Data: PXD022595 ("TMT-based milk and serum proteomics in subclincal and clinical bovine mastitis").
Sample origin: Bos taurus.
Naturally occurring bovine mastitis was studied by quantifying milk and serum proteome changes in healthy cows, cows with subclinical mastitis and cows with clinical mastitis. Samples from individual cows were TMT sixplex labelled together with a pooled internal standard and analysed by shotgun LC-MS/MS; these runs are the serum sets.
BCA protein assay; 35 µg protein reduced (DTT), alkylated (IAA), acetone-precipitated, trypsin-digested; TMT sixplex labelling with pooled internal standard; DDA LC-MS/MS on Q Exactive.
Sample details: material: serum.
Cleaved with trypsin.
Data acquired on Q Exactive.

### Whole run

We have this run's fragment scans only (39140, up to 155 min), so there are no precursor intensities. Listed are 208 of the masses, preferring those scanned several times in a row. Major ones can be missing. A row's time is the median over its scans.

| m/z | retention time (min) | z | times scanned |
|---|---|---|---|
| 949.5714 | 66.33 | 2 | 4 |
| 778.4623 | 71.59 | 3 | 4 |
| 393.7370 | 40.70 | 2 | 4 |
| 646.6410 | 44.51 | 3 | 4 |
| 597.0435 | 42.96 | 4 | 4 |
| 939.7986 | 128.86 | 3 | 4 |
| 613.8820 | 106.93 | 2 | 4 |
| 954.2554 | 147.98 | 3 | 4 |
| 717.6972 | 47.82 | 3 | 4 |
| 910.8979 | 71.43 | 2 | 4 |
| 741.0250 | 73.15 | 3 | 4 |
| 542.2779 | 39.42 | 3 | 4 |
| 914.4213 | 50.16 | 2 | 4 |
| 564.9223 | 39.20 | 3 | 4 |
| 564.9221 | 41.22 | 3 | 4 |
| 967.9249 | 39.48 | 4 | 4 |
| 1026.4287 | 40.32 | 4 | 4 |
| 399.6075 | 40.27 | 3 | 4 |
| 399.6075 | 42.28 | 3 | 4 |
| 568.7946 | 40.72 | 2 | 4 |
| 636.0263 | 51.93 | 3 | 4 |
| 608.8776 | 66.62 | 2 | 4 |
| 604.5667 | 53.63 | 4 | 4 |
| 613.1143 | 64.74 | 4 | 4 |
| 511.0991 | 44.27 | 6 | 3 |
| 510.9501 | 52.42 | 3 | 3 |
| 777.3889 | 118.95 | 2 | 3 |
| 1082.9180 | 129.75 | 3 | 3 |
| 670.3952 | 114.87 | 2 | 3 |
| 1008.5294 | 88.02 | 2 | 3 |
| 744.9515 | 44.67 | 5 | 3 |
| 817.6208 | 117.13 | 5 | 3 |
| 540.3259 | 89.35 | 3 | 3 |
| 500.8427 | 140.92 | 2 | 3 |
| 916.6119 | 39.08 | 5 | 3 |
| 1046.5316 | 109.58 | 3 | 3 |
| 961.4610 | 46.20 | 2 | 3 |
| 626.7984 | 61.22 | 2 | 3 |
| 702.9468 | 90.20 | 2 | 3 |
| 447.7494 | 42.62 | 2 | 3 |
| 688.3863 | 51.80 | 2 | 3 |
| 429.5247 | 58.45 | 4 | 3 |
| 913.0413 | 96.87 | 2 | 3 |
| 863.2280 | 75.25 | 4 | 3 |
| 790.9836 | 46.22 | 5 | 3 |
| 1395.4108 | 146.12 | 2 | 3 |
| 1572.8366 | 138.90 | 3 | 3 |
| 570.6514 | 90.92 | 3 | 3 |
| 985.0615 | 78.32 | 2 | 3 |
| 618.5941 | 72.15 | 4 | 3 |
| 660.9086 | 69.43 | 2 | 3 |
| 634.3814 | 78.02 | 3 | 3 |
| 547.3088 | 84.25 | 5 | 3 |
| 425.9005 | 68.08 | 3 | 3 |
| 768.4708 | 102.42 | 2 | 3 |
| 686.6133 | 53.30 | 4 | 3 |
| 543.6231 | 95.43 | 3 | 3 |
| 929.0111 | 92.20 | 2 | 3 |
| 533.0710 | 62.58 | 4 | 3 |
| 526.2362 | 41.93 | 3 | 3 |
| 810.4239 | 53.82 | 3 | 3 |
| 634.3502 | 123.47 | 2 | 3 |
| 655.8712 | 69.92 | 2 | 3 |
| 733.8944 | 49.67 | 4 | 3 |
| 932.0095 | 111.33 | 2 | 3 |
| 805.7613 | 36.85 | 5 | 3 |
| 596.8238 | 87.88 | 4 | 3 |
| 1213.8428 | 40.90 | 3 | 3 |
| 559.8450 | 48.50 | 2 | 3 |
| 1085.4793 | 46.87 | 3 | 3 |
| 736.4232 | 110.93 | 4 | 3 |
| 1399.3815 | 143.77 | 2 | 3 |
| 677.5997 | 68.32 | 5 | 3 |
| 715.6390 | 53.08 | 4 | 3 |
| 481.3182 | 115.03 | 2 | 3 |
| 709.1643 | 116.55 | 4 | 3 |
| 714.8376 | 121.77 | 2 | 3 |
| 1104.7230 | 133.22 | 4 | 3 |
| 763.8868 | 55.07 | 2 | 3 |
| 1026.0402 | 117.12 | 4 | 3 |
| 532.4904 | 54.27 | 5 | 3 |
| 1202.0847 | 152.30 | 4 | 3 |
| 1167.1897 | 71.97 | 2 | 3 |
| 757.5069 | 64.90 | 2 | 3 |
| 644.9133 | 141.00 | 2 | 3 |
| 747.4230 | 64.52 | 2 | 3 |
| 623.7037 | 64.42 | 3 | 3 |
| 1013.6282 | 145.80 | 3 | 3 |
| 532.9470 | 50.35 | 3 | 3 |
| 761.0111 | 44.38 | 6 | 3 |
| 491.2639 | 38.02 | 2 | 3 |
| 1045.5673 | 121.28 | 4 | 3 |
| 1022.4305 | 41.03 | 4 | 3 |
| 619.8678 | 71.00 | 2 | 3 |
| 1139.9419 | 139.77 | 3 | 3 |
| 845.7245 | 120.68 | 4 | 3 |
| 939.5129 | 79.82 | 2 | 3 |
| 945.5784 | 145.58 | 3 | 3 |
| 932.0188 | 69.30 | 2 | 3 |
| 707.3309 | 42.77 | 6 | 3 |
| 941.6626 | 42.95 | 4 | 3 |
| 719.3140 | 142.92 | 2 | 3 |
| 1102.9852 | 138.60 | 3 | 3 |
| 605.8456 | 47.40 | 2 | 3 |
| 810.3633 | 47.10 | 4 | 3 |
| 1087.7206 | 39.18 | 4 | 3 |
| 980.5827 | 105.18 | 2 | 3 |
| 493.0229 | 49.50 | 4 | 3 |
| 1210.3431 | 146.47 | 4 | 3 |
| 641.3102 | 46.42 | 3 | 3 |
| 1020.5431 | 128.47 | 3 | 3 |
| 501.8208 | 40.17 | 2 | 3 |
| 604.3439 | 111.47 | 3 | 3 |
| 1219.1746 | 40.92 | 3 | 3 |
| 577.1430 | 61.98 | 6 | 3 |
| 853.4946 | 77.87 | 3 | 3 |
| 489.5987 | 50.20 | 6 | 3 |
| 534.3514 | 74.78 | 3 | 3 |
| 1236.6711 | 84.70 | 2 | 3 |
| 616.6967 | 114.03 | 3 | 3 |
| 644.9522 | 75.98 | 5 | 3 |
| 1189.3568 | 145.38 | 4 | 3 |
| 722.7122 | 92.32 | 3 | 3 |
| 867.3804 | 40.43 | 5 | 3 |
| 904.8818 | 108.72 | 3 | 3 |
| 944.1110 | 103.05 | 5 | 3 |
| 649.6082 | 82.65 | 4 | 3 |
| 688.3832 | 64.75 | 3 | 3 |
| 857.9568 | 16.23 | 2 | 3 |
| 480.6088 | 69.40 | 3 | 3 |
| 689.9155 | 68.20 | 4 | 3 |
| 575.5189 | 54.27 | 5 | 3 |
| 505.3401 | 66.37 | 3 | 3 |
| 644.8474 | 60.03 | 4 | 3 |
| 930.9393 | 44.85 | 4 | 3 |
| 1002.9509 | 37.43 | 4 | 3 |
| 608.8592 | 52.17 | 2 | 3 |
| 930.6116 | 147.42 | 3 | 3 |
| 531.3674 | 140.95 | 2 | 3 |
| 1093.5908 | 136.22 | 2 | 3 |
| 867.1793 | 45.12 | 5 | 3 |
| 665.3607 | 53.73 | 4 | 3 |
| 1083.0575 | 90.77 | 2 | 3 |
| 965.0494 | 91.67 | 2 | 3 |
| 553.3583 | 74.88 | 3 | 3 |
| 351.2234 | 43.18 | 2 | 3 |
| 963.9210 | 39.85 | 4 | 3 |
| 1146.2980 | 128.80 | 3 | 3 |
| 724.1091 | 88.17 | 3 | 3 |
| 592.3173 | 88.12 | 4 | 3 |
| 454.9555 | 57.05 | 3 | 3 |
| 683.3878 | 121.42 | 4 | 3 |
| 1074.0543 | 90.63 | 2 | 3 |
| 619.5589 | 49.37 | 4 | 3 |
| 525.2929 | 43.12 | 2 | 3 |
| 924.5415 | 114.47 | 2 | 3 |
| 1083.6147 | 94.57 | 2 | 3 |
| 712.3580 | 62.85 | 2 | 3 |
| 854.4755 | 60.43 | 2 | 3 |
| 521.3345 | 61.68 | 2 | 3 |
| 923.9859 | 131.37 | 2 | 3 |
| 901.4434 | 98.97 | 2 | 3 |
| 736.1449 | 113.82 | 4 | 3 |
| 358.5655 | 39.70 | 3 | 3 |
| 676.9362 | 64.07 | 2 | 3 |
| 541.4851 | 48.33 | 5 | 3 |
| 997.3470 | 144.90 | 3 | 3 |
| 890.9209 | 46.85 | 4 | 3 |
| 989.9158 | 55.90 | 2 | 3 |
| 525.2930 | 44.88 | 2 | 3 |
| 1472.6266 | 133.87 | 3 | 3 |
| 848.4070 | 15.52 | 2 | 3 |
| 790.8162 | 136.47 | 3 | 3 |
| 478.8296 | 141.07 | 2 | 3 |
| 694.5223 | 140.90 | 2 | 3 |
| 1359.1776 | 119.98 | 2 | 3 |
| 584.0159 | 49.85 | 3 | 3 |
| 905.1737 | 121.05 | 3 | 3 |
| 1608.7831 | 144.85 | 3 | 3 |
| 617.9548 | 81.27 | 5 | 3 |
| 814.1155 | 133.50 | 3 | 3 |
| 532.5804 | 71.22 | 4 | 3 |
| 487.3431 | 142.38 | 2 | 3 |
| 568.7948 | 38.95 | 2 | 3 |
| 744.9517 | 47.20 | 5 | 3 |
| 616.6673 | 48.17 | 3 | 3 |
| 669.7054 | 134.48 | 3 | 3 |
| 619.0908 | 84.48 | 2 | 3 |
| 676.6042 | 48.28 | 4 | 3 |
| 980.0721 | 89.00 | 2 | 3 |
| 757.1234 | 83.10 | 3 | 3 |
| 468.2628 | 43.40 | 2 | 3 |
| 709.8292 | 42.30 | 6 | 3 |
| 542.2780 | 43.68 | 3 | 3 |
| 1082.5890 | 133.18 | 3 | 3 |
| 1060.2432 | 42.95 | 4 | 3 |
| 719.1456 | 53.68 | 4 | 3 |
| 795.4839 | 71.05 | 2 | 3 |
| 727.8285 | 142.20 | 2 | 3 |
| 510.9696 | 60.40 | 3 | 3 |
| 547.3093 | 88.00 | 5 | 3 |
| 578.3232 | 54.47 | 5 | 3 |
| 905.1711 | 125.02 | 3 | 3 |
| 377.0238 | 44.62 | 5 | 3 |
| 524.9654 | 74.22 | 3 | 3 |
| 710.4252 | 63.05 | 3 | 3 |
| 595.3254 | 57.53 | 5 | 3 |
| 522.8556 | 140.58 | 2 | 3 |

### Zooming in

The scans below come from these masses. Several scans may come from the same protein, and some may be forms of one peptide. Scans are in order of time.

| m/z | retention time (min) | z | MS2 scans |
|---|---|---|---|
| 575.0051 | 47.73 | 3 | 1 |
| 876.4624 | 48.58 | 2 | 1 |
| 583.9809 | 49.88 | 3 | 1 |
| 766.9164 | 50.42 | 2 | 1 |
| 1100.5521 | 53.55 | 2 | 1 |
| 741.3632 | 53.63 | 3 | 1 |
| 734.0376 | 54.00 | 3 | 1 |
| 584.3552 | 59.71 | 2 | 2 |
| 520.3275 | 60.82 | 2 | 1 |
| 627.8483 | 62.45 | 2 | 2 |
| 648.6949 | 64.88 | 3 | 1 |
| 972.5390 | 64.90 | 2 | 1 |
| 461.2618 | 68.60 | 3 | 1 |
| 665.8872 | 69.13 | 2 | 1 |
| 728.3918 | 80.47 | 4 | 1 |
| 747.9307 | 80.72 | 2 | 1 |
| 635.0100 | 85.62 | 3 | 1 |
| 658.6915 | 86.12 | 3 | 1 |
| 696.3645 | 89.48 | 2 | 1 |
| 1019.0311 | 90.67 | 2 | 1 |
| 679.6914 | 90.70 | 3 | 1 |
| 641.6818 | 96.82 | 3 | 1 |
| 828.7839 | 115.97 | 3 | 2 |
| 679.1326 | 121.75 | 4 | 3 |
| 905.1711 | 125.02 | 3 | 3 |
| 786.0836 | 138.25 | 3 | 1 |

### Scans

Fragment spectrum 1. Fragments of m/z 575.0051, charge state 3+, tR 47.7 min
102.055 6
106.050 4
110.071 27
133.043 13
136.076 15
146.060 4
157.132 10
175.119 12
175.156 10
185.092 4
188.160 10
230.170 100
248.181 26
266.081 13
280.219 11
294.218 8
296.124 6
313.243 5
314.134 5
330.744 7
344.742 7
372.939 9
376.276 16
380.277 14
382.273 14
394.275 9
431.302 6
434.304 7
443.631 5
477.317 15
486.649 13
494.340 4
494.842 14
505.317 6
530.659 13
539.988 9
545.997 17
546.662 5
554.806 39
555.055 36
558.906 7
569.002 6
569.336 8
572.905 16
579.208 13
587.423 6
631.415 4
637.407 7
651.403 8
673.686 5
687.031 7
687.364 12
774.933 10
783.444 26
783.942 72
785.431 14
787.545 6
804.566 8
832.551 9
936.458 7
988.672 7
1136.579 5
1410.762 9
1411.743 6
Fragment annotation:
mz,ion
106.050,y1 +S
266.081,y2 +C(cam)
579.208,y5 +PSE
936.458,y6 +K(tmt)
1136.579,y8 +TV
587.423,b1 +(tmt)-K(tmt)
294.218,b1(2+)
344.742,b2(2+) +T
787.545,b3 +V
394.275,b3(2+)
572.905,b4(2+) +K(tmt)
569.002,p-H2O(3+)
569.336,p-NH3(3+)
102.055,imm E
133.043,imm C(cam)
230.170,cleaved tag
Top candidate: (tmt)-K(tmt)TVK(tmt)PSEC(cam)S, probability 65%; something unlisted, probability 35%

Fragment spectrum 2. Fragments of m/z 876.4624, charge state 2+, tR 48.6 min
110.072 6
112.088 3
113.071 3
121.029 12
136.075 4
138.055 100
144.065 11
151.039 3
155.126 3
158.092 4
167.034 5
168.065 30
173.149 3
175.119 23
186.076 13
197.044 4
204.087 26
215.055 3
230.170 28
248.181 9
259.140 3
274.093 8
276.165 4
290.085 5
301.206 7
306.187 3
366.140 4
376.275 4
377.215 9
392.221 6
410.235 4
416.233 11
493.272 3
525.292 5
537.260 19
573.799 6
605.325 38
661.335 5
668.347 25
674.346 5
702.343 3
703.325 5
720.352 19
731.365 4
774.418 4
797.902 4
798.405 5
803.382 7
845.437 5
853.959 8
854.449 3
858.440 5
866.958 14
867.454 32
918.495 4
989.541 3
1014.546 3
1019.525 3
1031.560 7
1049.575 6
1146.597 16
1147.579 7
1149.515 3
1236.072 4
Fragment annotation:
mz,ion
175.119,y1 +R
276.165,y2 +T
377.215,y3 +T
605.325,y5 +VE
720.352,y6 +N(deam)
668.347,y12(2+)
301.206,b1 +(tmt)-A
416.233,b2 +D
661.335,b5 +GST
774.418,b6 +I
1031.560,b8 +TR
1146.597,b9 +N(deam)
573.799,b9(2+)
158.092,y1-NH3
259.140,y2-NH3
702.343,y6-H2O
703.325,y6-NH3
858.440,y7-H2O
1014.546,b8-NH3
866.958,p-H2O(2+)
867.454,p-NH3(2+)
112.088,imm R-NH3
230.170,cleaved tag
Top candidate: (tmt)-ADGSTITRN(deam)VETTR as its M+1 isotope, probability 90%

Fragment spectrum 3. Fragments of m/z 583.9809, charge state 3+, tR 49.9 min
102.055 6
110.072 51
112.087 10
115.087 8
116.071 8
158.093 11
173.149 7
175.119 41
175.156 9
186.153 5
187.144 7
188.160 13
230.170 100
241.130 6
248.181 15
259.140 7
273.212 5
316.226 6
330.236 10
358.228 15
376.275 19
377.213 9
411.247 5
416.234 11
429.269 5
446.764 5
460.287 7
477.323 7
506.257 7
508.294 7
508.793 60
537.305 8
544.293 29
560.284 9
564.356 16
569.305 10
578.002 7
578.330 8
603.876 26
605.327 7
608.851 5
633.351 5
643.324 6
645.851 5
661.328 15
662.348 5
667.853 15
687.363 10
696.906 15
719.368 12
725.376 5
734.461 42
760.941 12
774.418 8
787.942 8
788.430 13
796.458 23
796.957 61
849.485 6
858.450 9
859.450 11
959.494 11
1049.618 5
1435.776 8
Fragment annotation:
mz,ion
175.119,y1 +R
377.213,y3 +TT
506.257,y4 +E
605.327,y5 +V
719.368,y6 +N
667.853,y12(2+)
725.376,y13(2+) +D
416.234,b2 +(tmt)-AD
560.284,b4 +GS
661.328,b5 +T
774.418,b6 +I
687.363,b11(2+)
158.093,y1-NH3
259.140,y2-NH3
858.450,y7-NH3
959.494,y8-NH3
643.324,b5-H2O
273.212,a1
102.055,imm E
112.087,imm R-NH3
230.170,cleaved tag
Top candidate: (tmt)-ADGSTITRNVETTR, probability 99%

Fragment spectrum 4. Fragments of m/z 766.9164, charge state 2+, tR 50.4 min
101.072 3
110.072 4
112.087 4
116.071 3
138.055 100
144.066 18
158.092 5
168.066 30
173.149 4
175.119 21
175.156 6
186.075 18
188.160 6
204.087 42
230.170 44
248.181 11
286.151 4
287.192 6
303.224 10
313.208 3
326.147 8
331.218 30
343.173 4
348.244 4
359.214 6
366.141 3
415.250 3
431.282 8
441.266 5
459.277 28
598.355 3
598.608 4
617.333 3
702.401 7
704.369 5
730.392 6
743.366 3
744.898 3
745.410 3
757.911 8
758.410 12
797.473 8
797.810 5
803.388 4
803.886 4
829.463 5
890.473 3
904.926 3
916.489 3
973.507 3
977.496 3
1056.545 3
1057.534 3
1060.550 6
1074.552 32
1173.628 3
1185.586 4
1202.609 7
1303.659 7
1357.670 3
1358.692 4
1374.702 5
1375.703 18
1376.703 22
Fragment annotation:
mz,ion
175.119,y1 +R
617.333,y6
704.369,y7 +S
890.473,y9 +SV
977.496,y10 +S
1074.552,y11 +P
1202.609,y12 +Q
331.218,b1 +(tmt)-T
459.277,b2 +Q
730.392,b5 +PSS
829.463,b6 +V
916.489,b7 +S
973.507,b8 +G
1060.550,b9 +S
1173.628,b10 +L
1358.692,b12 +GQ
158.092,y1-NH3
286.151,y2-NH3
343.173,y3-NH3
1056.545,y11-H2O
1057.534,y11-NH3
1185.586,y12-NH3
441.266,b2-H2O
303.224,a1
431.282,a2
702.401,a5
757.911,p-H2O(2+)
758.410,p-NH3(2+)
101.072,imm Q
112.087,imm R-NH3
230.170,cleaved tag
Top candidate: (tmt)-TQPSSVSGSLGQR, probability 99%

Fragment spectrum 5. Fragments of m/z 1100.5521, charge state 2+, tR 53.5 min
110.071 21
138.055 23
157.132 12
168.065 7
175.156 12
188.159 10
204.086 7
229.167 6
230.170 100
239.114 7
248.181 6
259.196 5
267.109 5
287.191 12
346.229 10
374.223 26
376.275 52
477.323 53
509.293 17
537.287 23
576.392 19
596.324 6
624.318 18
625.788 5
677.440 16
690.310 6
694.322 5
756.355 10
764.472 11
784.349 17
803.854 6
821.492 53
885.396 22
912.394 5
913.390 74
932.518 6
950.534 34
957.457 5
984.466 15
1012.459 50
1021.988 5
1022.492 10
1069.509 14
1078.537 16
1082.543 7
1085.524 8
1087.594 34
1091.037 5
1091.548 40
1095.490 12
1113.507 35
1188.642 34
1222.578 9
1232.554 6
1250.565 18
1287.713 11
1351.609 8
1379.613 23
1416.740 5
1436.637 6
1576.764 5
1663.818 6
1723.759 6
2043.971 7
Fragment annotation:
mz,ion
376.275,y1 +K(tmt)
477.323,y2 +T
576.392,y3 +V
677.440,y4 +T
764.472,y5 +S
821.492,y6 +G
950.534,y7 +E
1087.594,y8 +H
1188.642,y9 +T
1287.713,y10 +V
1416.740,y11 +E
1663.818,y13 +SC(cam)
957.457,y15(2+) +SY
287.191,b1 +(tmt)-G
374.223,b2 +S
537.287,b3 +Y
624.318,b4 +S
784.349,b5 +C(cam)
913.390,b6 +E
1012.459,b7 +V
1113.507,b8 +T
1250.565,b9 +H
625.788,b9(2+)
1379.613,b10 +E
690.310,b10(2+)
1436.637,b11 +G
932.518,y7-H2O
1095.490,b8-H2O
1232.554,b9-H2O
803.854,b13-H2O(2+)
259.196,a1
346.229,a2
509.293,a3
596.324,a4
756.355,a5
885.396,a6
984.466,a7
1222.578,a9
1351.609,a10
1091.548,p-H2O(2+)
239.114,internal TH
267.109,internal HE
110.071,imm H
230.170,cleaved tag
Top candidate: (tmt)-GSYSC(cam)EVTHEGSTVTK(tmt), probability 99%

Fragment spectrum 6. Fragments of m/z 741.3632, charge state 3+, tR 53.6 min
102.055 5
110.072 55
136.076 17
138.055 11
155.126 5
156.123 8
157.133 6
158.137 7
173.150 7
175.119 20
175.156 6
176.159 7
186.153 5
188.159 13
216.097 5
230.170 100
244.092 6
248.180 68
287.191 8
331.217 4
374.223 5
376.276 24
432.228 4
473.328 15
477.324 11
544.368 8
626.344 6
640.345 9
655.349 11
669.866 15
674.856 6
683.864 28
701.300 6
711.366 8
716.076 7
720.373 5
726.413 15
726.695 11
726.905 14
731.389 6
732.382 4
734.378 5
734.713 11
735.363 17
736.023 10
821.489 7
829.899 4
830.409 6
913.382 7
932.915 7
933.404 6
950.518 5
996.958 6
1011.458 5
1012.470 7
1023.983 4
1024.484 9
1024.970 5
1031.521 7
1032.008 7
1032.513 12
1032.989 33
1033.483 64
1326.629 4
Fragment annotation:
mz,ion
376.276,y1 +K(tmt)
477.324,y2 +T
821.489,y6
655.349,y10(2+)
287.191,b1 +(tmt)-G
374.223,b2 +S
913.382,b6
1012.470,b7 +V
701.300,b10(2+) +THE(na)
711.366,y11-NH3(2+)
735.363,p-H2O(3+)
102.055,imm E
110.072,imm H
136.076,imm Y
230.170,cleaved tag
Top candidate: (tmt)-GSYSC(cam)EVTHEGSTVTK(tmt) with a sodium ion in place of a proton (+21.982 Da); the site is not settled, probability 40%; something unlisted, probability 60%

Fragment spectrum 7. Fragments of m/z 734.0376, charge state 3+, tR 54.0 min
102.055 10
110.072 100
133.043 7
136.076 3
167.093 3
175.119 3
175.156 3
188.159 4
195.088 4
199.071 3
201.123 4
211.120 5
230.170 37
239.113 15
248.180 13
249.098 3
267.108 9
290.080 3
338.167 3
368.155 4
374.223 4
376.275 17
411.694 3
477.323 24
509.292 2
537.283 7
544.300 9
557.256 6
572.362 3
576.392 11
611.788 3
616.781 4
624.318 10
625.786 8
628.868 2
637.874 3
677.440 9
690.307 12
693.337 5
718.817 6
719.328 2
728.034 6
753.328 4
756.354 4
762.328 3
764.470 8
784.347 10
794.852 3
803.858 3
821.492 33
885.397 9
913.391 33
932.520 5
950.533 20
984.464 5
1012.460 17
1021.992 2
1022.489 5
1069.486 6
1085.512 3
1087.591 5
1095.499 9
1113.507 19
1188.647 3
Same neutral mass as scan 5, in a different charge state and at about the same time. The peaks in common include scan 5's y2, y3, y4, y5, y6, y7, y8 and y9.
Fragment annotation:
mz,ion
376.275,y1 +K(tmt)
477.323,y2 +T
576.392,y3 +V
677.440,y4 +T
764.470,y5 +S
821.492,y6 +G
950.533,y7 +E
1087.591,y8 +H
544.300,y8(2+)
1188.647,y9 +T
374.223,b2 +(tmt)-GS
537.283,b3 +Y
624.318,b4 +S
784.347,b5 +C(cam)
913.391,b6 +E
1012.460,b7 +V
1113.507,b8 +T
625.786,b9(2+) +H
690.307,b10(2+) +E
718.817,b11(2+) +G
762.328,b12(2+) +S
932.520,y7-H2O
1095.499,b8-H2O
616.781,b9-H2O(2+)
753.328,b12-H2O(2+)
803.858,b13-H2O(2+)
509.292,a3
756.354,a5
885.397,a6
984.464,a7
1085.512,a8
728.034,p-H2O(3+)
201.123,internal VT
211.120,internal TH-CO
239.113,internal TH
249.098,internal HE-H2O
267.108,internal HE
290.080,internal C(cam)E
368.155,internal THE
102.055,imm E
110.072,imm H
133.043,imm C(cam)
136.076,imm Y
230.170,cleaved tag
Top candidate: (tmt)-GSYSC(cam)EVTHEGSTVTK(tmt), probability 99%

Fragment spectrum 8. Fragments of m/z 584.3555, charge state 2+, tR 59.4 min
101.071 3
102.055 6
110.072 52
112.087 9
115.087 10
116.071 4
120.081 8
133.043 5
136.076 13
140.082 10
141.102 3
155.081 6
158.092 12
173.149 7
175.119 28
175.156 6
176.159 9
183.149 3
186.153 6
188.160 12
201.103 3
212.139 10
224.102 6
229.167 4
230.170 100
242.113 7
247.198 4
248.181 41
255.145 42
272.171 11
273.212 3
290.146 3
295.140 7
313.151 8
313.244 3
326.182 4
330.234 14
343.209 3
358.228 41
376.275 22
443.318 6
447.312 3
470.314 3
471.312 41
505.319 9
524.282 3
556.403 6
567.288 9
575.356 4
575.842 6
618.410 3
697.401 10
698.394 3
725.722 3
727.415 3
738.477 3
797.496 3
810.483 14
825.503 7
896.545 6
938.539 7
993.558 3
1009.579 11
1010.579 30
Fragment annotation:
mz,ion
175.119,y1 +R
272.171,y2 +P
343.209,y3 +A
697.401,y7
810.483,y8 +L
358.228,b1 +(tmt)-Q
471.312,b2 +L
738.477,b5 +IPG
825.503,b6 +S
896.545,b7 +A
158.092,y1-NH3
255.145,y2-NH3
326.182,y3-NH3
567.288,y6-NH3
330.234,a1
443.318,a2
556.403,a3
575.356,p-H2O(2+)
575.842,p-NH3(2+)
224.102,internal PGS-H2O
242.113,internal PGS
313.151,internal PGSA
101.071,imm Q
112.087,imm R-NH3
230.170,cleaved tag
Top candidate: (tmt)-QLIPGSAPR, probability 99%

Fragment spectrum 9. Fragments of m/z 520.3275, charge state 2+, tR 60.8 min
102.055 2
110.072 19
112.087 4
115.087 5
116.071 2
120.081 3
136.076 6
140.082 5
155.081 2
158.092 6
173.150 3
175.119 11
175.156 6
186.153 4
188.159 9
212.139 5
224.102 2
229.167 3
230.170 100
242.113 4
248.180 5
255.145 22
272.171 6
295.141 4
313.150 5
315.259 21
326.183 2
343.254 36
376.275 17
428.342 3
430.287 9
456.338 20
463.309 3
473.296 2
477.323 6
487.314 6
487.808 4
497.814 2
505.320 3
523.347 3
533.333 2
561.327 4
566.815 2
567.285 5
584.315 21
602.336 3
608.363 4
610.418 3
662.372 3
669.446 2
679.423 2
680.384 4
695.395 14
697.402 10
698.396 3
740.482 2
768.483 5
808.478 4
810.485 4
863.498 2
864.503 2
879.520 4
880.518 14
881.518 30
Against scan 8, the neutral mass is about 128.06 Da lighter. The peaks in common include that scan's y1, y2 and y7. Moved by the same mass: that scan's b2 to 343.254 (b1 here), b5 to 610.418 (b4 here), b7 to 768.483 (b6 here).
Fragment annotation:
mz,ion
175.119,y1 +R
272.171,y2 +P
584.315,y6
697.402,y7 +I
343.254,b1 +(tmt)-L
456.338,b2 +I
610.418,b4 +PG
768.483,b6 +SA
158.092,y1-NH3
255.145,y2-NH3
326.183,y3-NH3
567.285,y6-NH3
315.259,a1
428.342,a2
740.482,a6
224.102,internal PGS-H2O
242.113,internal PGS
313.150,internal PGSA
112.087,imm R-NH3
230.170,cleaved tag
Top candidate: (tmt)-LIPGSAPR, probability 98%

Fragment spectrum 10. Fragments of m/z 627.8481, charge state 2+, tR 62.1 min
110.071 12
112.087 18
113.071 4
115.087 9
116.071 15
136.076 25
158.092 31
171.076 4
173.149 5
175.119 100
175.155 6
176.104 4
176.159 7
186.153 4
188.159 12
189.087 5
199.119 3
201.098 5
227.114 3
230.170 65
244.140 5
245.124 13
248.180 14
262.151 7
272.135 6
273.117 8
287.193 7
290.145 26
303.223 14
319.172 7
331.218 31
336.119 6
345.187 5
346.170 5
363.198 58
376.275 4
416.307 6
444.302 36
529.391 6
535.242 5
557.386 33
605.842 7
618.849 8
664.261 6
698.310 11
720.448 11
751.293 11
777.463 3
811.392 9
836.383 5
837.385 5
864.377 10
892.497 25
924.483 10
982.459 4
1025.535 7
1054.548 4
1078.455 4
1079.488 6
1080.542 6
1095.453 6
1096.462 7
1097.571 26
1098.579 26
Fragment annotation:
mz,ion
175.119,y1 +R
262.151,y2 +S
363.198,y3 +T
535.242,y5 +GD
698.310,y6 +Y
811.392,y7 +I
924.483,y8 +L
331.218,b1 +(tmt)-T
444.302,b2 +L
557.386,b3 +I
720.448,b4 +Y
777.463,b5 +G
892.497,b6 +D
158.092,y1-NH3
244.140,y2-H2O
245.124,y2-NH3
345.187,y3-H2O
346.170,y3-NH3
303.223,a1
416.307,a2
529.391,a3
618.849,p-H2O(2+)
171.076,internal TS-H2O
189.087,internal TS
336.119,internal YGD
112.087,imm R-NH3
136.076,imm Y
230.170,cleaved tag
Top candidate: (tmt)-TLIYGDTSR, probability 99%

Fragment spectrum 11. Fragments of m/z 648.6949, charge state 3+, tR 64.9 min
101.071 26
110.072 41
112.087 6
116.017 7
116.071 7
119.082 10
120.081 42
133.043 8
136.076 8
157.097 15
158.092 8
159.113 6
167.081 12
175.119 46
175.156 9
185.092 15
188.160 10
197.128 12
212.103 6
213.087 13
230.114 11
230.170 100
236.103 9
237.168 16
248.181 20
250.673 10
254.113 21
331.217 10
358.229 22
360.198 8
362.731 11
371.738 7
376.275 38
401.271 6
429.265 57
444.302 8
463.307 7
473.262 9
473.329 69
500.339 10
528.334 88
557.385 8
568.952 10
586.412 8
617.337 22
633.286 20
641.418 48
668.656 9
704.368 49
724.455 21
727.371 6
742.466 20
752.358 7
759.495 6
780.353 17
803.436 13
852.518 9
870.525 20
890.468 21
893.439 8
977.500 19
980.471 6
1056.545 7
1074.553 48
Relative to scan 4, the neutral mass is about 411.24 Da heavier. Shared peaks include scan 4's y1, y6, y7, y9, y10 and y11. Moved by the same mass: scan 4's b1 to 742.466 (b5 here), b2 to 870.525 (b6 here).
Fragment annotation:
mz,ion
175.119,y1 +R
360.198,y3 +GQ
617.337,y6 +GSL
704.368,y7 +S
803.436,y8 +V
890.468,y9 +S
977.500,y10 +S
1074.553,y11 +P
358.229,b1 +(tmt)-Q
429.265,b2 +A
528.334,b3 +V
641.418,b4 +L
742.466,b5 +T
870.525,b6 +Q
158.092,y1-NH3
1056.545,y11-H2O
724.455,b5-H2O
852.518,b6-H2O
401.271,a2
500.339,a3
157.097,internal PS-CO
167.081,internal PS-H2O
185.092,internal PS
212.103,internal TQ-H2O
230.114,internal TQ
101.071,imm Q
112.087,imm R-NH3
230.170,cleaved tag
Top candidate: (tmt)-QAVLTQPSSVSGSLGQR, probability 99%
Probable co-eluting peptide: (tmt)-NEC(cam)FLSHK(tmt)DDSPDLPK(tmt), charge 4, m/z 648.10; its peaks: y1 376.275, y2 473.329, y3 586.412, b3 633.286, b4 780.353, b5 893.439, b6 980.471

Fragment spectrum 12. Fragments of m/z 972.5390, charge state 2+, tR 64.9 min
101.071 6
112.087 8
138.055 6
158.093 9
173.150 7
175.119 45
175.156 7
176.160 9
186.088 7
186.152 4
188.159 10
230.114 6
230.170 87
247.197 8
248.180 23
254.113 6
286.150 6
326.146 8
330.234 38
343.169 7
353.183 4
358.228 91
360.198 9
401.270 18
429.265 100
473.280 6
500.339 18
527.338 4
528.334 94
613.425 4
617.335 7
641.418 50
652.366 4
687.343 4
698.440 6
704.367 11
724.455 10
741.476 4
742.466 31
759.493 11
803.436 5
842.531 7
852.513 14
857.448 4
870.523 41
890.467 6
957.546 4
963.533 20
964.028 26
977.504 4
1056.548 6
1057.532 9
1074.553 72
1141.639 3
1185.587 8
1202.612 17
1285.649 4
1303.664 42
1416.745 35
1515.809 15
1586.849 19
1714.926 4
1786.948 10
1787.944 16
The same neutral mass as scan 11, in a different charge state and at about the same time. The peaks in common include scan 11's y1, y3, y6, y7, y8, y9, y10 and y11.
Fragment annotation:
mz,ion
175.119,y1 +R
360.198,y3 +GQ
473.280,y4 +L
617.335,y6 +GS
704.367,y7 +S
803.436,y8 +V
890.467,y9 +S
977.504,y10 +S
1074.553,y11 +P
1202.612,y12 +Q
1303.664,y13 +T
1416.745,y14 +L
1515.809,y15 +V
1586.849,y16 +A
358.228,b1 +(tmt)-Q
429.265,b2 +A
528.334,b3 +V
641.418,b4 +L
742.466,b5 +T
870.523,b6 +Q
1141.639,b9 +PSS
158.093,y1-NH3
286.150,y2-NH3
343.169,y3-NH3
687.343,y7-NH3
1056.548,y11-H2O
1057.532,y11-NH3
1185.587,y12-NH3
1285.649,y13-H2O
724.455,b5-H2O
852.513,b6-H2O
330.234,a1
401.270,a2
500.339,a3
613.425,a4
842.531,a6
963.533,p-H2O(2+)
964.028,p-NH3(2+)
186.088,internal GQ
230.114,internal TQ
101.071,imm Q
112.087,imm R-NH3
230.170,cleaved tag
Top candidate: (tmt)-QAVLTQPSSVSGSLGQR, probability 99%

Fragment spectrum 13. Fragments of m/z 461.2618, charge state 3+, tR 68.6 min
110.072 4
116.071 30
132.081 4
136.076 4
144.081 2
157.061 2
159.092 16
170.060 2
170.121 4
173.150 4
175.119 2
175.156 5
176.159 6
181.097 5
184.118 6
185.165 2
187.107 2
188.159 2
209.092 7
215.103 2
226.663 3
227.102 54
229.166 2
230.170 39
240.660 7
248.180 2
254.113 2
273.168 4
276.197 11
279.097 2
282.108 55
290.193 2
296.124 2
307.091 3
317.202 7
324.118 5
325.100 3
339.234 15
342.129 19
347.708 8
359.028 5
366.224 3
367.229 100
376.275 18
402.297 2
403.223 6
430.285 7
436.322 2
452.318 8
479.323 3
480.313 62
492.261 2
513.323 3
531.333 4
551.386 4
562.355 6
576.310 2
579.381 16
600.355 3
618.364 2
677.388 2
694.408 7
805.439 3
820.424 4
Fragment annotation:
mz,ion
376.275,y1 +K(tmt)
562.355,y2 +W
317.202,b1 +(tmt)-S
430.285,b2 +L
531.333,b3 +T
618.364,b4 +S
820.424,b6 +SD
273.168,y2-NH3(2+)
513.323,b3-H2O
600.355,b4-H2O
159.092,imm W
230.170,cleaved tag
Top candidate: (tmt)-SLTSSDWK(tmt), probability 90%

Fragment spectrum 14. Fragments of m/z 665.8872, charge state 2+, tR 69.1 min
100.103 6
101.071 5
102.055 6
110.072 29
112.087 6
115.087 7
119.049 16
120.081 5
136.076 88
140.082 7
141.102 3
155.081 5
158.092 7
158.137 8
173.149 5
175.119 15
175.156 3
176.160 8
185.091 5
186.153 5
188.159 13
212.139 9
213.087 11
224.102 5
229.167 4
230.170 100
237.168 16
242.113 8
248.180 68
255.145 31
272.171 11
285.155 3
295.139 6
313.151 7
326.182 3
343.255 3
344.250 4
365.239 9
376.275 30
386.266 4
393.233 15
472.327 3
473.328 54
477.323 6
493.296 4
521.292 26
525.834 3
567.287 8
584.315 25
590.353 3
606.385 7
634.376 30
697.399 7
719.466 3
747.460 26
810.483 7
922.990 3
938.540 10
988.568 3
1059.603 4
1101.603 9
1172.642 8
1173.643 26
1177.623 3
Compared with scan 8, the neutral mass is about 163.06 Da heavier. Shared peaks include scan 8's y1, y2, y7 and y8. Moved by the same mass: that scan's b1 to 521.292 (b2 here), b2 to 634.376 (b3 here), b6 to 988.568 (b7 here), b7 to 1059.603 (b8 here).
Fragment annotation:
mz,ion
175.119,y1 +R
272.171,y2 +P
584.315,y6
697.399,y7 +I
810.483,y8 +L
938.540,y9 +Q
393.233,b1 +(tmt)-Y
521.292,b2 +Q
634.376,b3 +L
747.460,b4 +I
988.568,b7 +PGS
1059.603,b8 +A
158.092,y1-NH3
255.145,y2-NH3
326.182,y3-NH3
567.287,y6-NH3
365.239,a1
493.296,a2
606.385,a3
719.466,a4
224.102,internal PGS-H2O
242.113,internal PGS
313.151,internal PGSA
101.071,imm Q
112.087,imm R-NH3
136.076,imm Y
230.170,cleaved tag
Top candidate: (tmt)-YQLIPGSAPR, probability 99%

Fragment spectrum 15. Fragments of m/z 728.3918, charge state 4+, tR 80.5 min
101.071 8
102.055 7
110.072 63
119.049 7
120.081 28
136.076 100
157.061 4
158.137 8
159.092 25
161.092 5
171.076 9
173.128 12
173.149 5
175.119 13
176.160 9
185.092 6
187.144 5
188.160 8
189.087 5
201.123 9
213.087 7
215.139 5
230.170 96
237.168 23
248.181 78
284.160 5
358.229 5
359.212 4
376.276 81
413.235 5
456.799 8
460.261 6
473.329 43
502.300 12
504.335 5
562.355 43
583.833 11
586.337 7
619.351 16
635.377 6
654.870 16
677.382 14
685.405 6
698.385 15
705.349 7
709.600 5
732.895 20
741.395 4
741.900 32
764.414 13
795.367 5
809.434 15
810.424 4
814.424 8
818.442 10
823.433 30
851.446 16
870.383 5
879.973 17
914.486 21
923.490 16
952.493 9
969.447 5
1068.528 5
Fragment annotation:
mz,ion
376.276,y1 +K(tmt)
562.355,y2 +W
677.382,y3 +D
764.414,y4 +S
851.446,y5 +S
952.493,y6 +T
358.229,b1 +(tmt)-Q
502.300,b5(2+)
583.833,b6(2+) +Y
619.351,b7(2+) +A
654.870,b8(2+) +A
698.385,b9(2+) +S
741.900,b10(2+) +S
823.433,b11(2+) +Y
879.973,b12(2+) +L
923.490,b13(2+) +S
732.895,b10-H2O(2+)
814.424,b11-H2O(2+)
914.486,b13-H2O(2+)
161.092,internal TS-CO
171.076,internal TS-H2O
173.128,internal LS-CO
187.144,internal LT-CO
189.087,internal TS
201.123,internal LS
215.139,internal LT
101.071,imm Q
136.076,imm Y
159.092,imm W
230.170,cleaved tag
Top candidate: (tmt)-QSNSK(tmt)YAASSYLSLTSSDWK(tmt), probability 99%

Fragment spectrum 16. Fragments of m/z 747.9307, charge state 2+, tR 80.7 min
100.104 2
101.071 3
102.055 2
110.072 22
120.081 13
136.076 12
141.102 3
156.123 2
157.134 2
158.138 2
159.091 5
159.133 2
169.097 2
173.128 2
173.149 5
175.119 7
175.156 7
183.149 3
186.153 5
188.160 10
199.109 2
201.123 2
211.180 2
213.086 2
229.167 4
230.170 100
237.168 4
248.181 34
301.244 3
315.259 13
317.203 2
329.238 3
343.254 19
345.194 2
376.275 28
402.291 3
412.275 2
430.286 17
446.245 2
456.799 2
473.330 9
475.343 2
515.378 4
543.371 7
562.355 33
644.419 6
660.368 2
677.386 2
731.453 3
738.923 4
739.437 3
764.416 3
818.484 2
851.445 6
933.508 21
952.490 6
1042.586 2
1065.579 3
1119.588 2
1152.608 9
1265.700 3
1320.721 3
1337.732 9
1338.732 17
Against scan 13, the neutral mass is about 113.08 Da heavier. The peaks in common include scan 13's y1 and y2. Shifted by that mass: scan 13's b1 to 430.286 (b2 here), b2 to 543.371 (b3 here), b3 to 644.419 (b4 here), b4 to 731.453 (b5 here), b6 to 933.508 (b7 here).
Fragment annotation:
mz,ion
376.275,y1 +K(tmt)
562.355,y2 +W
677.386,y3 +D
764.416,y4 +S
851.445,y5 +S
952.490,y6 +T
1065.579,y7 +L
1152.608,y8 +S
343.254,b1 +(tmt)-L
430.286,b2 +S
543.371,b3 +L
644.419,b4 +T
731.453,b5 +S
818.484,b6 +S
933.508,b7 +D
1119.588,b8 +W
412.275,b2-H2O
315.259,a1
402.291,a2
515.378,a3
738.923,p-H2O(2+)
159.091,imm W
230.170,cleaved tag
Top candidate: (tmt)-LSLTSSDWK(tmt), probability 99%

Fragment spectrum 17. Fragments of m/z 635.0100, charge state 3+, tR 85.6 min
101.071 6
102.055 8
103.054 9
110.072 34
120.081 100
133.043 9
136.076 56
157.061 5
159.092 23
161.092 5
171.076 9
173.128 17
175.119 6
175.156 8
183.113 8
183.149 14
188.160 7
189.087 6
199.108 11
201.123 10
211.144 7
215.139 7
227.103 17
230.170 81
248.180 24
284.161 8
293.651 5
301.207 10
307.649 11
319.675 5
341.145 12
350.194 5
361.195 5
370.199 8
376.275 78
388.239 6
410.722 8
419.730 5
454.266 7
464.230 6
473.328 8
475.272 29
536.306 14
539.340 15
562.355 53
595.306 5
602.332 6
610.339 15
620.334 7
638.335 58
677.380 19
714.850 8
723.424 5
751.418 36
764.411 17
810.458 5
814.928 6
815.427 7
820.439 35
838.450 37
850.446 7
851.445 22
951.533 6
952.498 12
Compared with scan 16, the neutral mass is about 408.16 Da heavier. Recurring here: that scan's y1, y2, y3, y4, y5 and y6. Shifted by that mass: that scan's b1 to 751.418 (b5 here), b2 to 838.450 (b6 here), b3 to 951.533 (b7 here).
Fragment annotation:
mz,ion
376.275,y1 +K(tmt)
562.355,y2 +W
677.380,y3 +D
764.411,y4 +S
851.445,y5 +S
952.498,y6 +T
301.207,b1 +(tmt)-A
388.239,b2 +S
475.272,b3 +S
638.335,b4 +Y
751.418,b5 +L
838.450,b6 +S
951.533,b7 +L
820.439,b6-H2O
610.339,a4
723.424,a5
810.458,a6
161.092,internal TS-CO
171.076,internal TS-H2O
173.128,internal LS-CO
183.113,internal LS-H2O
189.087,internal TS
201.123,internal LS
215.139,internal LT
136.076,imm Y
159.092,imm W
230.170,cleaved tag
Top candidate: (tmt)-ASSYLSLTSSDWK(tmt), probability 99%

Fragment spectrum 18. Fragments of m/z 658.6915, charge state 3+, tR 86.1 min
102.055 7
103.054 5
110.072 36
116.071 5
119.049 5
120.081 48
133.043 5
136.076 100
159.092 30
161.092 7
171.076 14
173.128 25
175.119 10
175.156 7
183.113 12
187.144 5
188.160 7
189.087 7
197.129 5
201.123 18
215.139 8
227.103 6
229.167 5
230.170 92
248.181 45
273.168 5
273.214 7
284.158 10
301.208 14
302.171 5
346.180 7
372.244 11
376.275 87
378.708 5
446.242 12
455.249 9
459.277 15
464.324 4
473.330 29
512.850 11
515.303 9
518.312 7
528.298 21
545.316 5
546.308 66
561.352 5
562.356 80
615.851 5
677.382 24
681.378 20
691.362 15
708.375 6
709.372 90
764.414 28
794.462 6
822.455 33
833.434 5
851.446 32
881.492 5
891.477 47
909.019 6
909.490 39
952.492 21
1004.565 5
Compared with scan 17, this peptide measures about 71.04 Da heavier. The peaks in common include that scan's b1, y1, y2, y3, y4, y5 and y6. Shifted by that mass: that scan's b2 to 459.277 (b3 here), b3 to 546.308 (b4 here), b4 to 709.372 (b5 here), b5 to 822.455 (b6 here), b6 to 909.490 (b7 here).
Fragment annotation:
mz,ion
376.275,y1 +K(tmt)
562.356,y2 +W
677.382,y3 +D
764.414,y4 +S
851.446,y5 +S
952.492,y6 +T
301.208,b1 +(tmt)-A
372.244,b2 +A
459.277,b3 +S
546.308,b4 +S
709.372,b5 +Y
822.455,b6 +L
909.490,b7 +S
273.168,y2-NH3(2+)
833.434,y5-H2O
528.298,b4-H2O
691.362,b5-H2O
891.477,b7-H2O
1004.565,b8-H2O
273.214,a1
518.312,a4
681.378,a5
794.462,a6
881.492,a7
161.092,internal TS-CO
171.076,internal TS-H2O
173.128,internal LS-CO
183.113,internal LS-H2O
187.144,internal LT-CO
189.087,internal TS
197.129,internal LT-H2O
201.123,internal LS
215.139,internal LT
284.158,internal SLT-H2O
302.171,internal SLT
136.076,imm Y
159.092,imm W
230.170,cleaved tag
Top candidate: (tmt)-AASSYLSLTSSDWK(tmt), probability 99%

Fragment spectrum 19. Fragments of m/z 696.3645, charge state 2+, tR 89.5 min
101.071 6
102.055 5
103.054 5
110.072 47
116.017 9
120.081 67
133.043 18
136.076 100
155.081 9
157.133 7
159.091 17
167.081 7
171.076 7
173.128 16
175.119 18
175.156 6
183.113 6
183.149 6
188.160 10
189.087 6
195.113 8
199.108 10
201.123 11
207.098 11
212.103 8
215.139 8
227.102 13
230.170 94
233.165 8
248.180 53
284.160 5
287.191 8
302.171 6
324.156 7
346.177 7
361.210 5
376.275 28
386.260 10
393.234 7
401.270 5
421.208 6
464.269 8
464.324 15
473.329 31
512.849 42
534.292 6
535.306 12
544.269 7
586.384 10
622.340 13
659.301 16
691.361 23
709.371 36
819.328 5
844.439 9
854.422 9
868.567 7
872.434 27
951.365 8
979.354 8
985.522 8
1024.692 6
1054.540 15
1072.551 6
Fragment annotation:
mz,ion
207.098,y2 +TS
393.234,b1 +(tmt)-Y
464.269,b2 +A
535.306,b3 +A
622.340,b4 +S
709.371,b5 +S
872.434,b6 +Y
985.522,b7 +L
1072.551,b8 +S
189.087,y2-H2O
302.171,y3-H2O
691.361,b5-H2O
854.422,b6-H2O
1054.540,b8-H2O
844.439,a6
136.076,imm Y
230.170,cleaved tag
Top candidate: (tmt)-YAASSYLSLTS, probability 99%

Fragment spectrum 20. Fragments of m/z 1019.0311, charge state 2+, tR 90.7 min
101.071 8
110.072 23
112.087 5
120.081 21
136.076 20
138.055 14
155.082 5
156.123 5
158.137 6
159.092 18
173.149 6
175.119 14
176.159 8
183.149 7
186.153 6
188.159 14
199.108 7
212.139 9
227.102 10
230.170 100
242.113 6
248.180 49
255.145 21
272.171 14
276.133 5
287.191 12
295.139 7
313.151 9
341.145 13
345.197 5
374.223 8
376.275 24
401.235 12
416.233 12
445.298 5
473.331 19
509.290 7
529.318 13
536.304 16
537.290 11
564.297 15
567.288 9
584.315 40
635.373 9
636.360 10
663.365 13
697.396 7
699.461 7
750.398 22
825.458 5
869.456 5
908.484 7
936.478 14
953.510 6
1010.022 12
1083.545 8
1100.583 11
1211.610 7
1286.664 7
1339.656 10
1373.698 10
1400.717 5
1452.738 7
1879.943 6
Compared with scan 14, the neutral mass is about 706.29 Da heavier. The peaks in common include scan 14's y1, y2, y6 and y7.
Fragment annotation:
mz,ion
175.119,y1 +R
272.171,y2 +P
584.315,y6
697.396,y7 +I
401.235,b2 +(tmt)-NG
564.297,b3 +Y
663.365,b4 +V
750.398,b5 +S
936.478,b6 +W
255.145,y2-NH3
567.288,y6-NH3
536.304,a3
635.373,a4
908.484,a6
242.113,internal PGS
313.151,internal PGSA
101.071,imm Q
112.087,imm R-NH3
136.076,imm Y
159.092,imm W
230.170,cleaved tag
Top candidate: (tmt)-NGYVSWYQLIPGSAPR, probability 90%

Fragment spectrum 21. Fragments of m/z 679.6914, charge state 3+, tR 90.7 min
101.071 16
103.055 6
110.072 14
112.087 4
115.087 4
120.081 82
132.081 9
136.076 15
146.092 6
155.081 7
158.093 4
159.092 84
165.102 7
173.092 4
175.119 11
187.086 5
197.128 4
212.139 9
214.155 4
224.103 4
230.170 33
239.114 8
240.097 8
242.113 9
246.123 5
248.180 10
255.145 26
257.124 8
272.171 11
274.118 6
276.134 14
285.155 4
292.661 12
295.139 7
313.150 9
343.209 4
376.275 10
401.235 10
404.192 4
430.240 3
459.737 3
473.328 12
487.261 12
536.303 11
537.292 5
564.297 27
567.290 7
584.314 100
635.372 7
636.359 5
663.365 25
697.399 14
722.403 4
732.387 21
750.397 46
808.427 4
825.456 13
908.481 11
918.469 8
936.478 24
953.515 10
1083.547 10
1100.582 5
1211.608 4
The same neutral mass as scan 20, in a different charge state and at about the same time. The peaks in common include scan 20's b3, b4, b5, b6, y1, y2, y6 and y7.
Fragment annotation:
mz,ion
175.119,y1 +R
272.171,y2 +P
343.209,y3 +A
430.240,y4 +S
487.261,y5 +G
584.314,y6 +P
292.661,y6(2+)
697.399,y7 +I
401.235,b2 +(tmt)-NG
564.297,b3 +Y
663.365,b4 +V
750.397,b5 +S
936.478,b6 +W
158.093,y1-NH3
255.145,y2-NH3
567.290,y6-NH3
732.387,b5-H2O
918.469,b6-H2O
536.303,a3
635.372,a4
722.403,a5
908.481,a6
155.081,internal PG
224.103,internal PGS-H2O
242.113,internal PGS
246.123,internal SW-CO
274.118,internal SW
313.150,internal PGSA
101.071,imm Q
112.087,imm R-NH3
136.076,imm Y
159.092,imm W
230.170,cleaved tag
Top candidate: (tmt)-NGYVSWYQLIPGSAPR, probability 75%; (tmt)-NGYVSWYLQIPGSAPR, probability 15%
The order of two neighbouring residues is in doubt.

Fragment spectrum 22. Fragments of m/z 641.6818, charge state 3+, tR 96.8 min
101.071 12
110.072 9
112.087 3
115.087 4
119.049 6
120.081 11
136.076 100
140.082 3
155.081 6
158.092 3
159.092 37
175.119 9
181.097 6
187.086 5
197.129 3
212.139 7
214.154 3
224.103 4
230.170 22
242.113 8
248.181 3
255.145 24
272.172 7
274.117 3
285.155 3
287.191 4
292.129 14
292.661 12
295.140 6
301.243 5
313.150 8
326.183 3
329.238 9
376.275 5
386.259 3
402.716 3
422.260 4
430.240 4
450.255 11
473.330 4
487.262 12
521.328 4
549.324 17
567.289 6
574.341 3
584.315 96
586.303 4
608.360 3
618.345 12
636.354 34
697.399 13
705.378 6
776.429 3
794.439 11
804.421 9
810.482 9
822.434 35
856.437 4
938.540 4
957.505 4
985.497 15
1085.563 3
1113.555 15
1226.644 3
Against scan 20, this peptide measures about 114.02 Da lighter. Shared peaks include that scan's y1, y2, y6 and y7.
Fragment annotation:
mz,ion
175.119,y1 +R
272.172,y2 +P
430.240,y4 +SA
487.262,y5 +G
584.315,y6 +P
292.661,y6(2+)
697.399,y7 +I
810.482,y8 +L
938.540,y9 +Q
287.191,b1 +(tmt)-G
450.255,b2 +Y
549.324,b3 +V
636.354,b4 +S
822.434,b5 +W
985.497,b6 +Y
1113.555,b7 +Q
1226.644,b8 +L
158.092,y1-NH3
255.145,y2-NH3
326.183,y3-NH3
567.289,y6-NH3
618.345,b4-H2O
804.421,b5-H2O
422.260,a2
521.328,a3
608.360,a4
794.439,a5
957.505,a6
1085.563,a7
155.081,internal PG
224.103,internal PGS-H2O
242.113,internal PGS
274.117,internal SW
292.129,internal YQ
313.150,internal PGSA
101.071,imm Q
112.087,imm R-NH3
136.076,imm Y
159.092,imm W
230.170,cleaved tag
Top candidate: (tmt)-GYVSWYQLIPGSAPR, probability 99%

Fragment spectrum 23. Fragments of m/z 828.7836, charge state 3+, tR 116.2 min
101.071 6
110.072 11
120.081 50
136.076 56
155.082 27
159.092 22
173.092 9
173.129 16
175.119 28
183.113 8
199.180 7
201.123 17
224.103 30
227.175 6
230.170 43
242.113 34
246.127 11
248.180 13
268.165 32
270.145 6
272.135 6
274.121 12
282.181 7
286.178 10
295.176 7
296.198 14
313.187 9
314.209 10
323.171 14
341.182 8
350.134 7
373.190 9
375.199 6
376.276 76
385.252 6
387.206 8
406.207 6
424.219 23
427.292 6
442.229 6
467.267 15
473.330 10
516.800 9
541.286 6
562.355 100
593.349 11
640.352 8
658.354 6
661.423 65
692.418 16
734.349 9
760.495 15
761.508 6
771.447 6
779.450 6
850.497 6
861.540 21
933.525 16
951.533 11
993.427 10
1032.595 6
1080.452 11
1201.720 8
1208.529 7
Fragment annotation:
mz,ion
376.276,y1 +K(tmt)
562.355,y2 +W
661.423,y3 +V
760.495,y4 +V
861.540,y5 +T
1201.720,y9
173.092,b2 +AT
286.178,b3 +L
385.252,b4 +V
658.354,b6 +C(cam)L
771.447,b7 +I
155.082,b2-H2O
268.165,b3-H2O
640.352,b6-H2O
173.129,internal IS-CO
183.113,internal IS-H2O
199.180,internal LI-CO
201.123,internal IS
224.103,internal PGS-H2O
227.175,internal LI
242.113,internal PGS
246.127,internal C(cam)L-CO
274.121,internal C(cam)L
296.198,internal TLV-H2O
314.209,internal TLV
341.182,internal PGSV
350.134,internal SDF
373.190,internal LVC(cam)
387.206,internal C(cam)LI
442.229,internal PGSVT
120.081,imm F
136.076,imm Y
159.092,imm W
230.170,cleaved tag
Top candidate: ATLVC(cam)LISDFYPGSVTVVWK(tmt), probability 99%

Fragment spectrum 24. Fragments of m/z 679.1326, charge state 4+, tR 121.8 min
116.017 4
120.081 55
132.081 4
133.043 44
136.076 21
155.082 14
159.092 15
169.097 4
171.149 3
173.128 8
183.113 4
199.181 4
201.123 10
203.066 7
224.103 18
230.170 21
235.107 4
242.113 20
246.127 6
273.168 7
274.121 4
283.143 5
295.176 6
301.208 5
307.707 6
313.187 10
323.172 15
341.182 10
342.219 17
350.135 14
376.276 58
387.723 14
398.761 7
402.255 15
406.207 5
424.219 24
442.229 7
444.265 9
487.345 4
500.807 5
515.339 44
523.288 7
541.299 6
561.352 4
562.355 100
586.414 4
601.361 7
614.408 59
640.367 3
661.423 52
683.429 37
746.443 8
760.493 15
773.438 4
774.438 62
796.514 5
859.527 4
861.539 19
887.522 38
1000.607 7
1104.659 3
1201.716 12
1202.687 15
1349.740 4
Relative to scan 23, this peptide measures about 229.17 Da heavier. Recurring here: that scan's y1, y2, y3, y4, y5 and y9. Shifted by that mass: scan 23's b2 to 402.255, b3 to 515.339, b6 to 887.522, b7 to 1000.607.
Fragment annotation:
mz,ion
376.276,y1 +K(tmt)
562.355,y2 +W
661.423,y3 +V
760.493,y4 +V
861.539,y5 +T
1104.659,y8 +GSV
1201.716,y9 +P
601.361,y9(2+)
301.208,b1 +(tmt)-A
402.255,b2 +T
515.339,b3 +L
614.408,b4 +V
774.438,b5 +C(cam)
887.522,b6 +L
1000.607,b7 +I
1349.740,b10 +SDF
273.168,y2-NH3(2+)
487.345,a3
586.414,a4
746.443,a5
859.527,a6
155.082,internal PG
173.128,internal IS-CO
183.113,internal IS-H2O
201.123,internal IS
203.066,internal SD
224.103,internal PGS-H2O
242.113,internal PGS
246.127,internal C(cam)L-CO
274.121,internal C(cam)L
341.182,internal PGSV
350.135,internal SDF
442.229,internal PGSVT
541.299,internal PGSVTV
120.081,imm F
133.043,imm C(cam)
136.076,imm Y
159.092,imm W
230.170,cleaved tag
Top candidate: (tmt)-ATLVC(cam)LISDFYPGSVTVVWK(tmt), probability 99%

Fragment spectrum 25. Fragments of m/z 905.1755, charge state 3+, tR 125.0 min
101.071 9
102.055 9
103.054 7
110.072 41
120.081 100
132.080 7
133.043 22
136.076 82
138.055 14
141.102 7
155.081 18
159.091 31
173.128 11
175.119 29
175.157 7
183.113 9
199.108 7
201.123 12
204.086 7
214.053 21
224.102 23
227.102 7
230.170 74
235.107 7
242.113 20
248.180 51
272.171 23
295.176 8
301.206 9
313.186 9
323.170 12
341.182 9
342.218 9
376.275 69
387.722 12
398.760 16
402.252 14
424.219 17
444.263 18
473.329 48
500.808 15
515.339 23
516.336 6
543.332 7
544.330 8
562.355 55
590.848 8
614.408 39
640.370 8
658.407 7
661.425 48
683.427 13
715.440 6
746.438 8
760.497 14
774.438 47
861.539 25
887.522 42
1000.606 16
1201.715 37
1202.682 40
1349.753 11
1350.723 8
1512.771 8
Same neutral mass as scan 24, at another charge, but 3 min later. Shared peaks include that scan's b6, b7, y1, y2, y3, y4, y5 and y9.
Fragment annotation:
mz,ion
376.275,y1 +K(tmt)
562.355,y2 +W
661.425,y3 +V
760.497,y4 +V
861.539,y5 +T
1201.715,y9
301.206,b1 +(tmt)-A
402.252,b2 +T
515.339,b3 +L
614.408,b4 +V
774.438,b5 +C(cam)
887.522,b6 +L
1000.606,b7 +I
746.438,a5
155.081,internal PG
173.128,internal IS-CO
183.113,internal IS-H2O
201.123,internal IS
224.102,internal PGS-H2O
242.113,internal PGS
341.182,internal PGSV
120.081,imm F
133.043,imm C(cam)
136.076,imm Y
159.091,imm W
230.170,cleaved tag
Top candidate: (tmt)-ATLVC(cam)LISDFYPGSVTVVWK(tmt), probability 99%

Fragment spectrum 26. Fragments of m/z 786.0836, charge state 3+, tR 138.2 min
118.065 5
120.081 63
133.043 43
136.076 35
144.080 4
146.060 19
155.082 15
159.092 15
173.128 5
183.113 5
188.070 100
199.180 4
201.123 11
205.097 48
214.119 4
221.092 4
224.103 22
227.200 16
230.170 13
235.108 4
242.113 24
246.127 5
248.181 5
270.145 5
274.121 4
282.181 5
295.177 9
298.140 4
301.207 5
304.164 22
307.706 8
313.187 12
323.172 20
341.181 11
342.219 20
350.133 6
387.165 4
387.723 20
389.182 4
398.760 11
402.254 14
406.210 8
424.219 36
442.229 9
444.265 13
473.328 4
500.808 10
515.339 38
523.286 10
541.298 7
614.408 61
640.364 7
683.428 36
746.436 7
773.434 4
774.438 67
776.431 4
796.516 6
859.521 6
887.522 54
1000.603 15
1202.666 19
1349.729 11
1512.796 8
Compared with scan 24, this peptide measures about 357.27 Da lighter. Shared peaks include scan 24's b1, b2, b3, b4, b5, b6, b7 and b10.
Fragment annotation:
mz,ion
205.097,y1 +W
304.164,y2 +V
301.207,b1 +(tmt)-A
402.254,b2 +T
515.339,b3 +L
614.408,b4 +V
774.438,b5 +C(cam)
887.522,b6 +L
1000.603,b7 +I
1202.666,b9 +SD
1349.729,b10 +F
1512.796,b11 +Y
859.521,a6
155.082,internal PG
173.128,internal IS-CO
183.113,internal IS-H2O
201.123,internal IS
224.103,internal PGS-H2O
242.113,internal PGS
246.127,internal C(cam)L-CO
274.121,internal C(cam)L
341.181,internal PGSV
350.133,internal SDF
442.229,internal PGSVT
541.298,internal PGSVTV
120.081,imm F
133.043,imm C(cam)
136.076,imm Y
159.092,imm W
230.170,cleaved tag
Top candidate: (tmt)-ATLVC(cam)LISDFYPGSVTVVW, probability 99%

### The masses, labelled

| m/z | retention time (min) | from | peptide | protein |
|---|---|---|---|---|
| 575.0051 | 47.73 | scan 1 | (tmt)-K(tmt)TVK(tmt)PSEC(cam)S (uncertain) | IGL@, if the peptide is right |
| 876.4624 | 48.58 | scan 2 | (tmt)-ADGSTITRN(deam)VETTR as its M+1 isotope | IGL@ |
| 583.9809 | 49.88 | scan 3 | (tmt)-ADGSTITRNVETTR | IGL@ |
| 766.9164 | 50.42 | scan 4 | (tmt)-TQPSSVSGSLGQR | IGL@ |
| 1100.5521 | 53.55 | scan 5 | (tmt)-GSYSC(cam)EVTHEGSTVTK(tmt) | IGL@ |
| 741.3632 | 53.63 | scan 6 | (tmt)-GSYSC(cam)EVTHEGSTVTK(tmt) and a sodium ion in place of a proton (+21.982 Da), position not fixed by the fragments (only a guess) | IGL@, if the peptide is right |
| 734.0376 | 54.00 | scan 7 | (tmt)-GSYSC(cam)EVTHEGSTVTK(tmt) | IGL@ |
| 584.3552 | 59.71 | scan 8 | (tmt)-QLIPGSAPR | IGL@ |
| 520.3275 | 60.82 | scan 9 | (tmt)-LIPGSAPR | IGL@ |
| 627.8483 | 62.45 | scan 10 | (tmt)-TLIYGDTSR | IGL@ |
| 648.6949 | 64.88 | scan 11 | (tmt)-QAVLTQPSSVSGSLGQR | IGL@ |
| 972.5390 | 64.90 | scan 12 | (tmt)-QAVLTQPSSVSGSLGQR | IGL@ |
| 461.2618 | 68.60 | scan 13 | (tmt)-SLTSSDWK(tmt) | IGL@ |
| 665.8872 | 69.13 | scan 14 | (tmt)-YQLIPGSAPR | IGL@ |
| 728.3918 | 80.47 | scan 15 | (tmt)-QSNSK(tmt)YAASSYLSLTSSDWK(tmt) | IGL@ |
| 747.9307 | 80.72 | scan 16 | (tmt)-LSLTSSDWK(tmt) | IGL@ |
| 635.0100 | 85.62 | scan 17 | (tmt)-ASSYLSLTSSDWK(tmt) | IGL@ |
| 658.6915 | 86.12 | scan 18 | (tmt)-AASSYLSLTSSDWK(tmt) | IGL@ |
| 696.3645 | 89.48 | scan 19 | (tmt)-YAASSYLSLTS | IGL@ |
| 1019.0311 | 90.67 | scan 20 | (tmt)-NGYVSWYQLIPGSAPR | IGL@ |
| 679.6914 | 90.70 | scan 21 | (tmt)-NGYVSWYQLIPGSAPR (uncertain) | IGL@, if the peptide is right |
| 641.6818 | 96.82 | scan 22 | (tmt)-GYVSWYQLIPGSAPR | IGL@ |
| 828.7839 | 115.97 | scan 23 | ATLVC(cam)LISDFYPGSVTVVWK(tmt) | IGL@ |
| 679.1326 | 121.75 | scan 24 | (tmt)-ATLVC(cam)LISDFYPGSVTVVWK(tmt) | IGL@ |
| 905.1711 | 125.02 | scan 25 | (tmt)-ATLVC(cam)LISDFYPGSVTVVWK(tmt) | IGL@ |
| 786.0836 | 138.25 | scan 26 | (tmt)-ATLVC(cam)LISDFYPGSVTVVW | IGL@ |

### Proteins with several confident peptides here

- Scans 2, 3, 4, 5, 7, 8, 9, 10, 11, 12, 13, 14, 15, 16, 17, 18, 19, 20, 22, 23, 24, 25 and 26: 18 peptides of IGL@ protein (IGL@, Q3T101). These scans cover residues 20-36, 50-74, 153-186, 190-209 and 212-227 of its 235 residues. Scans 1, 6 and 21 may belong here too.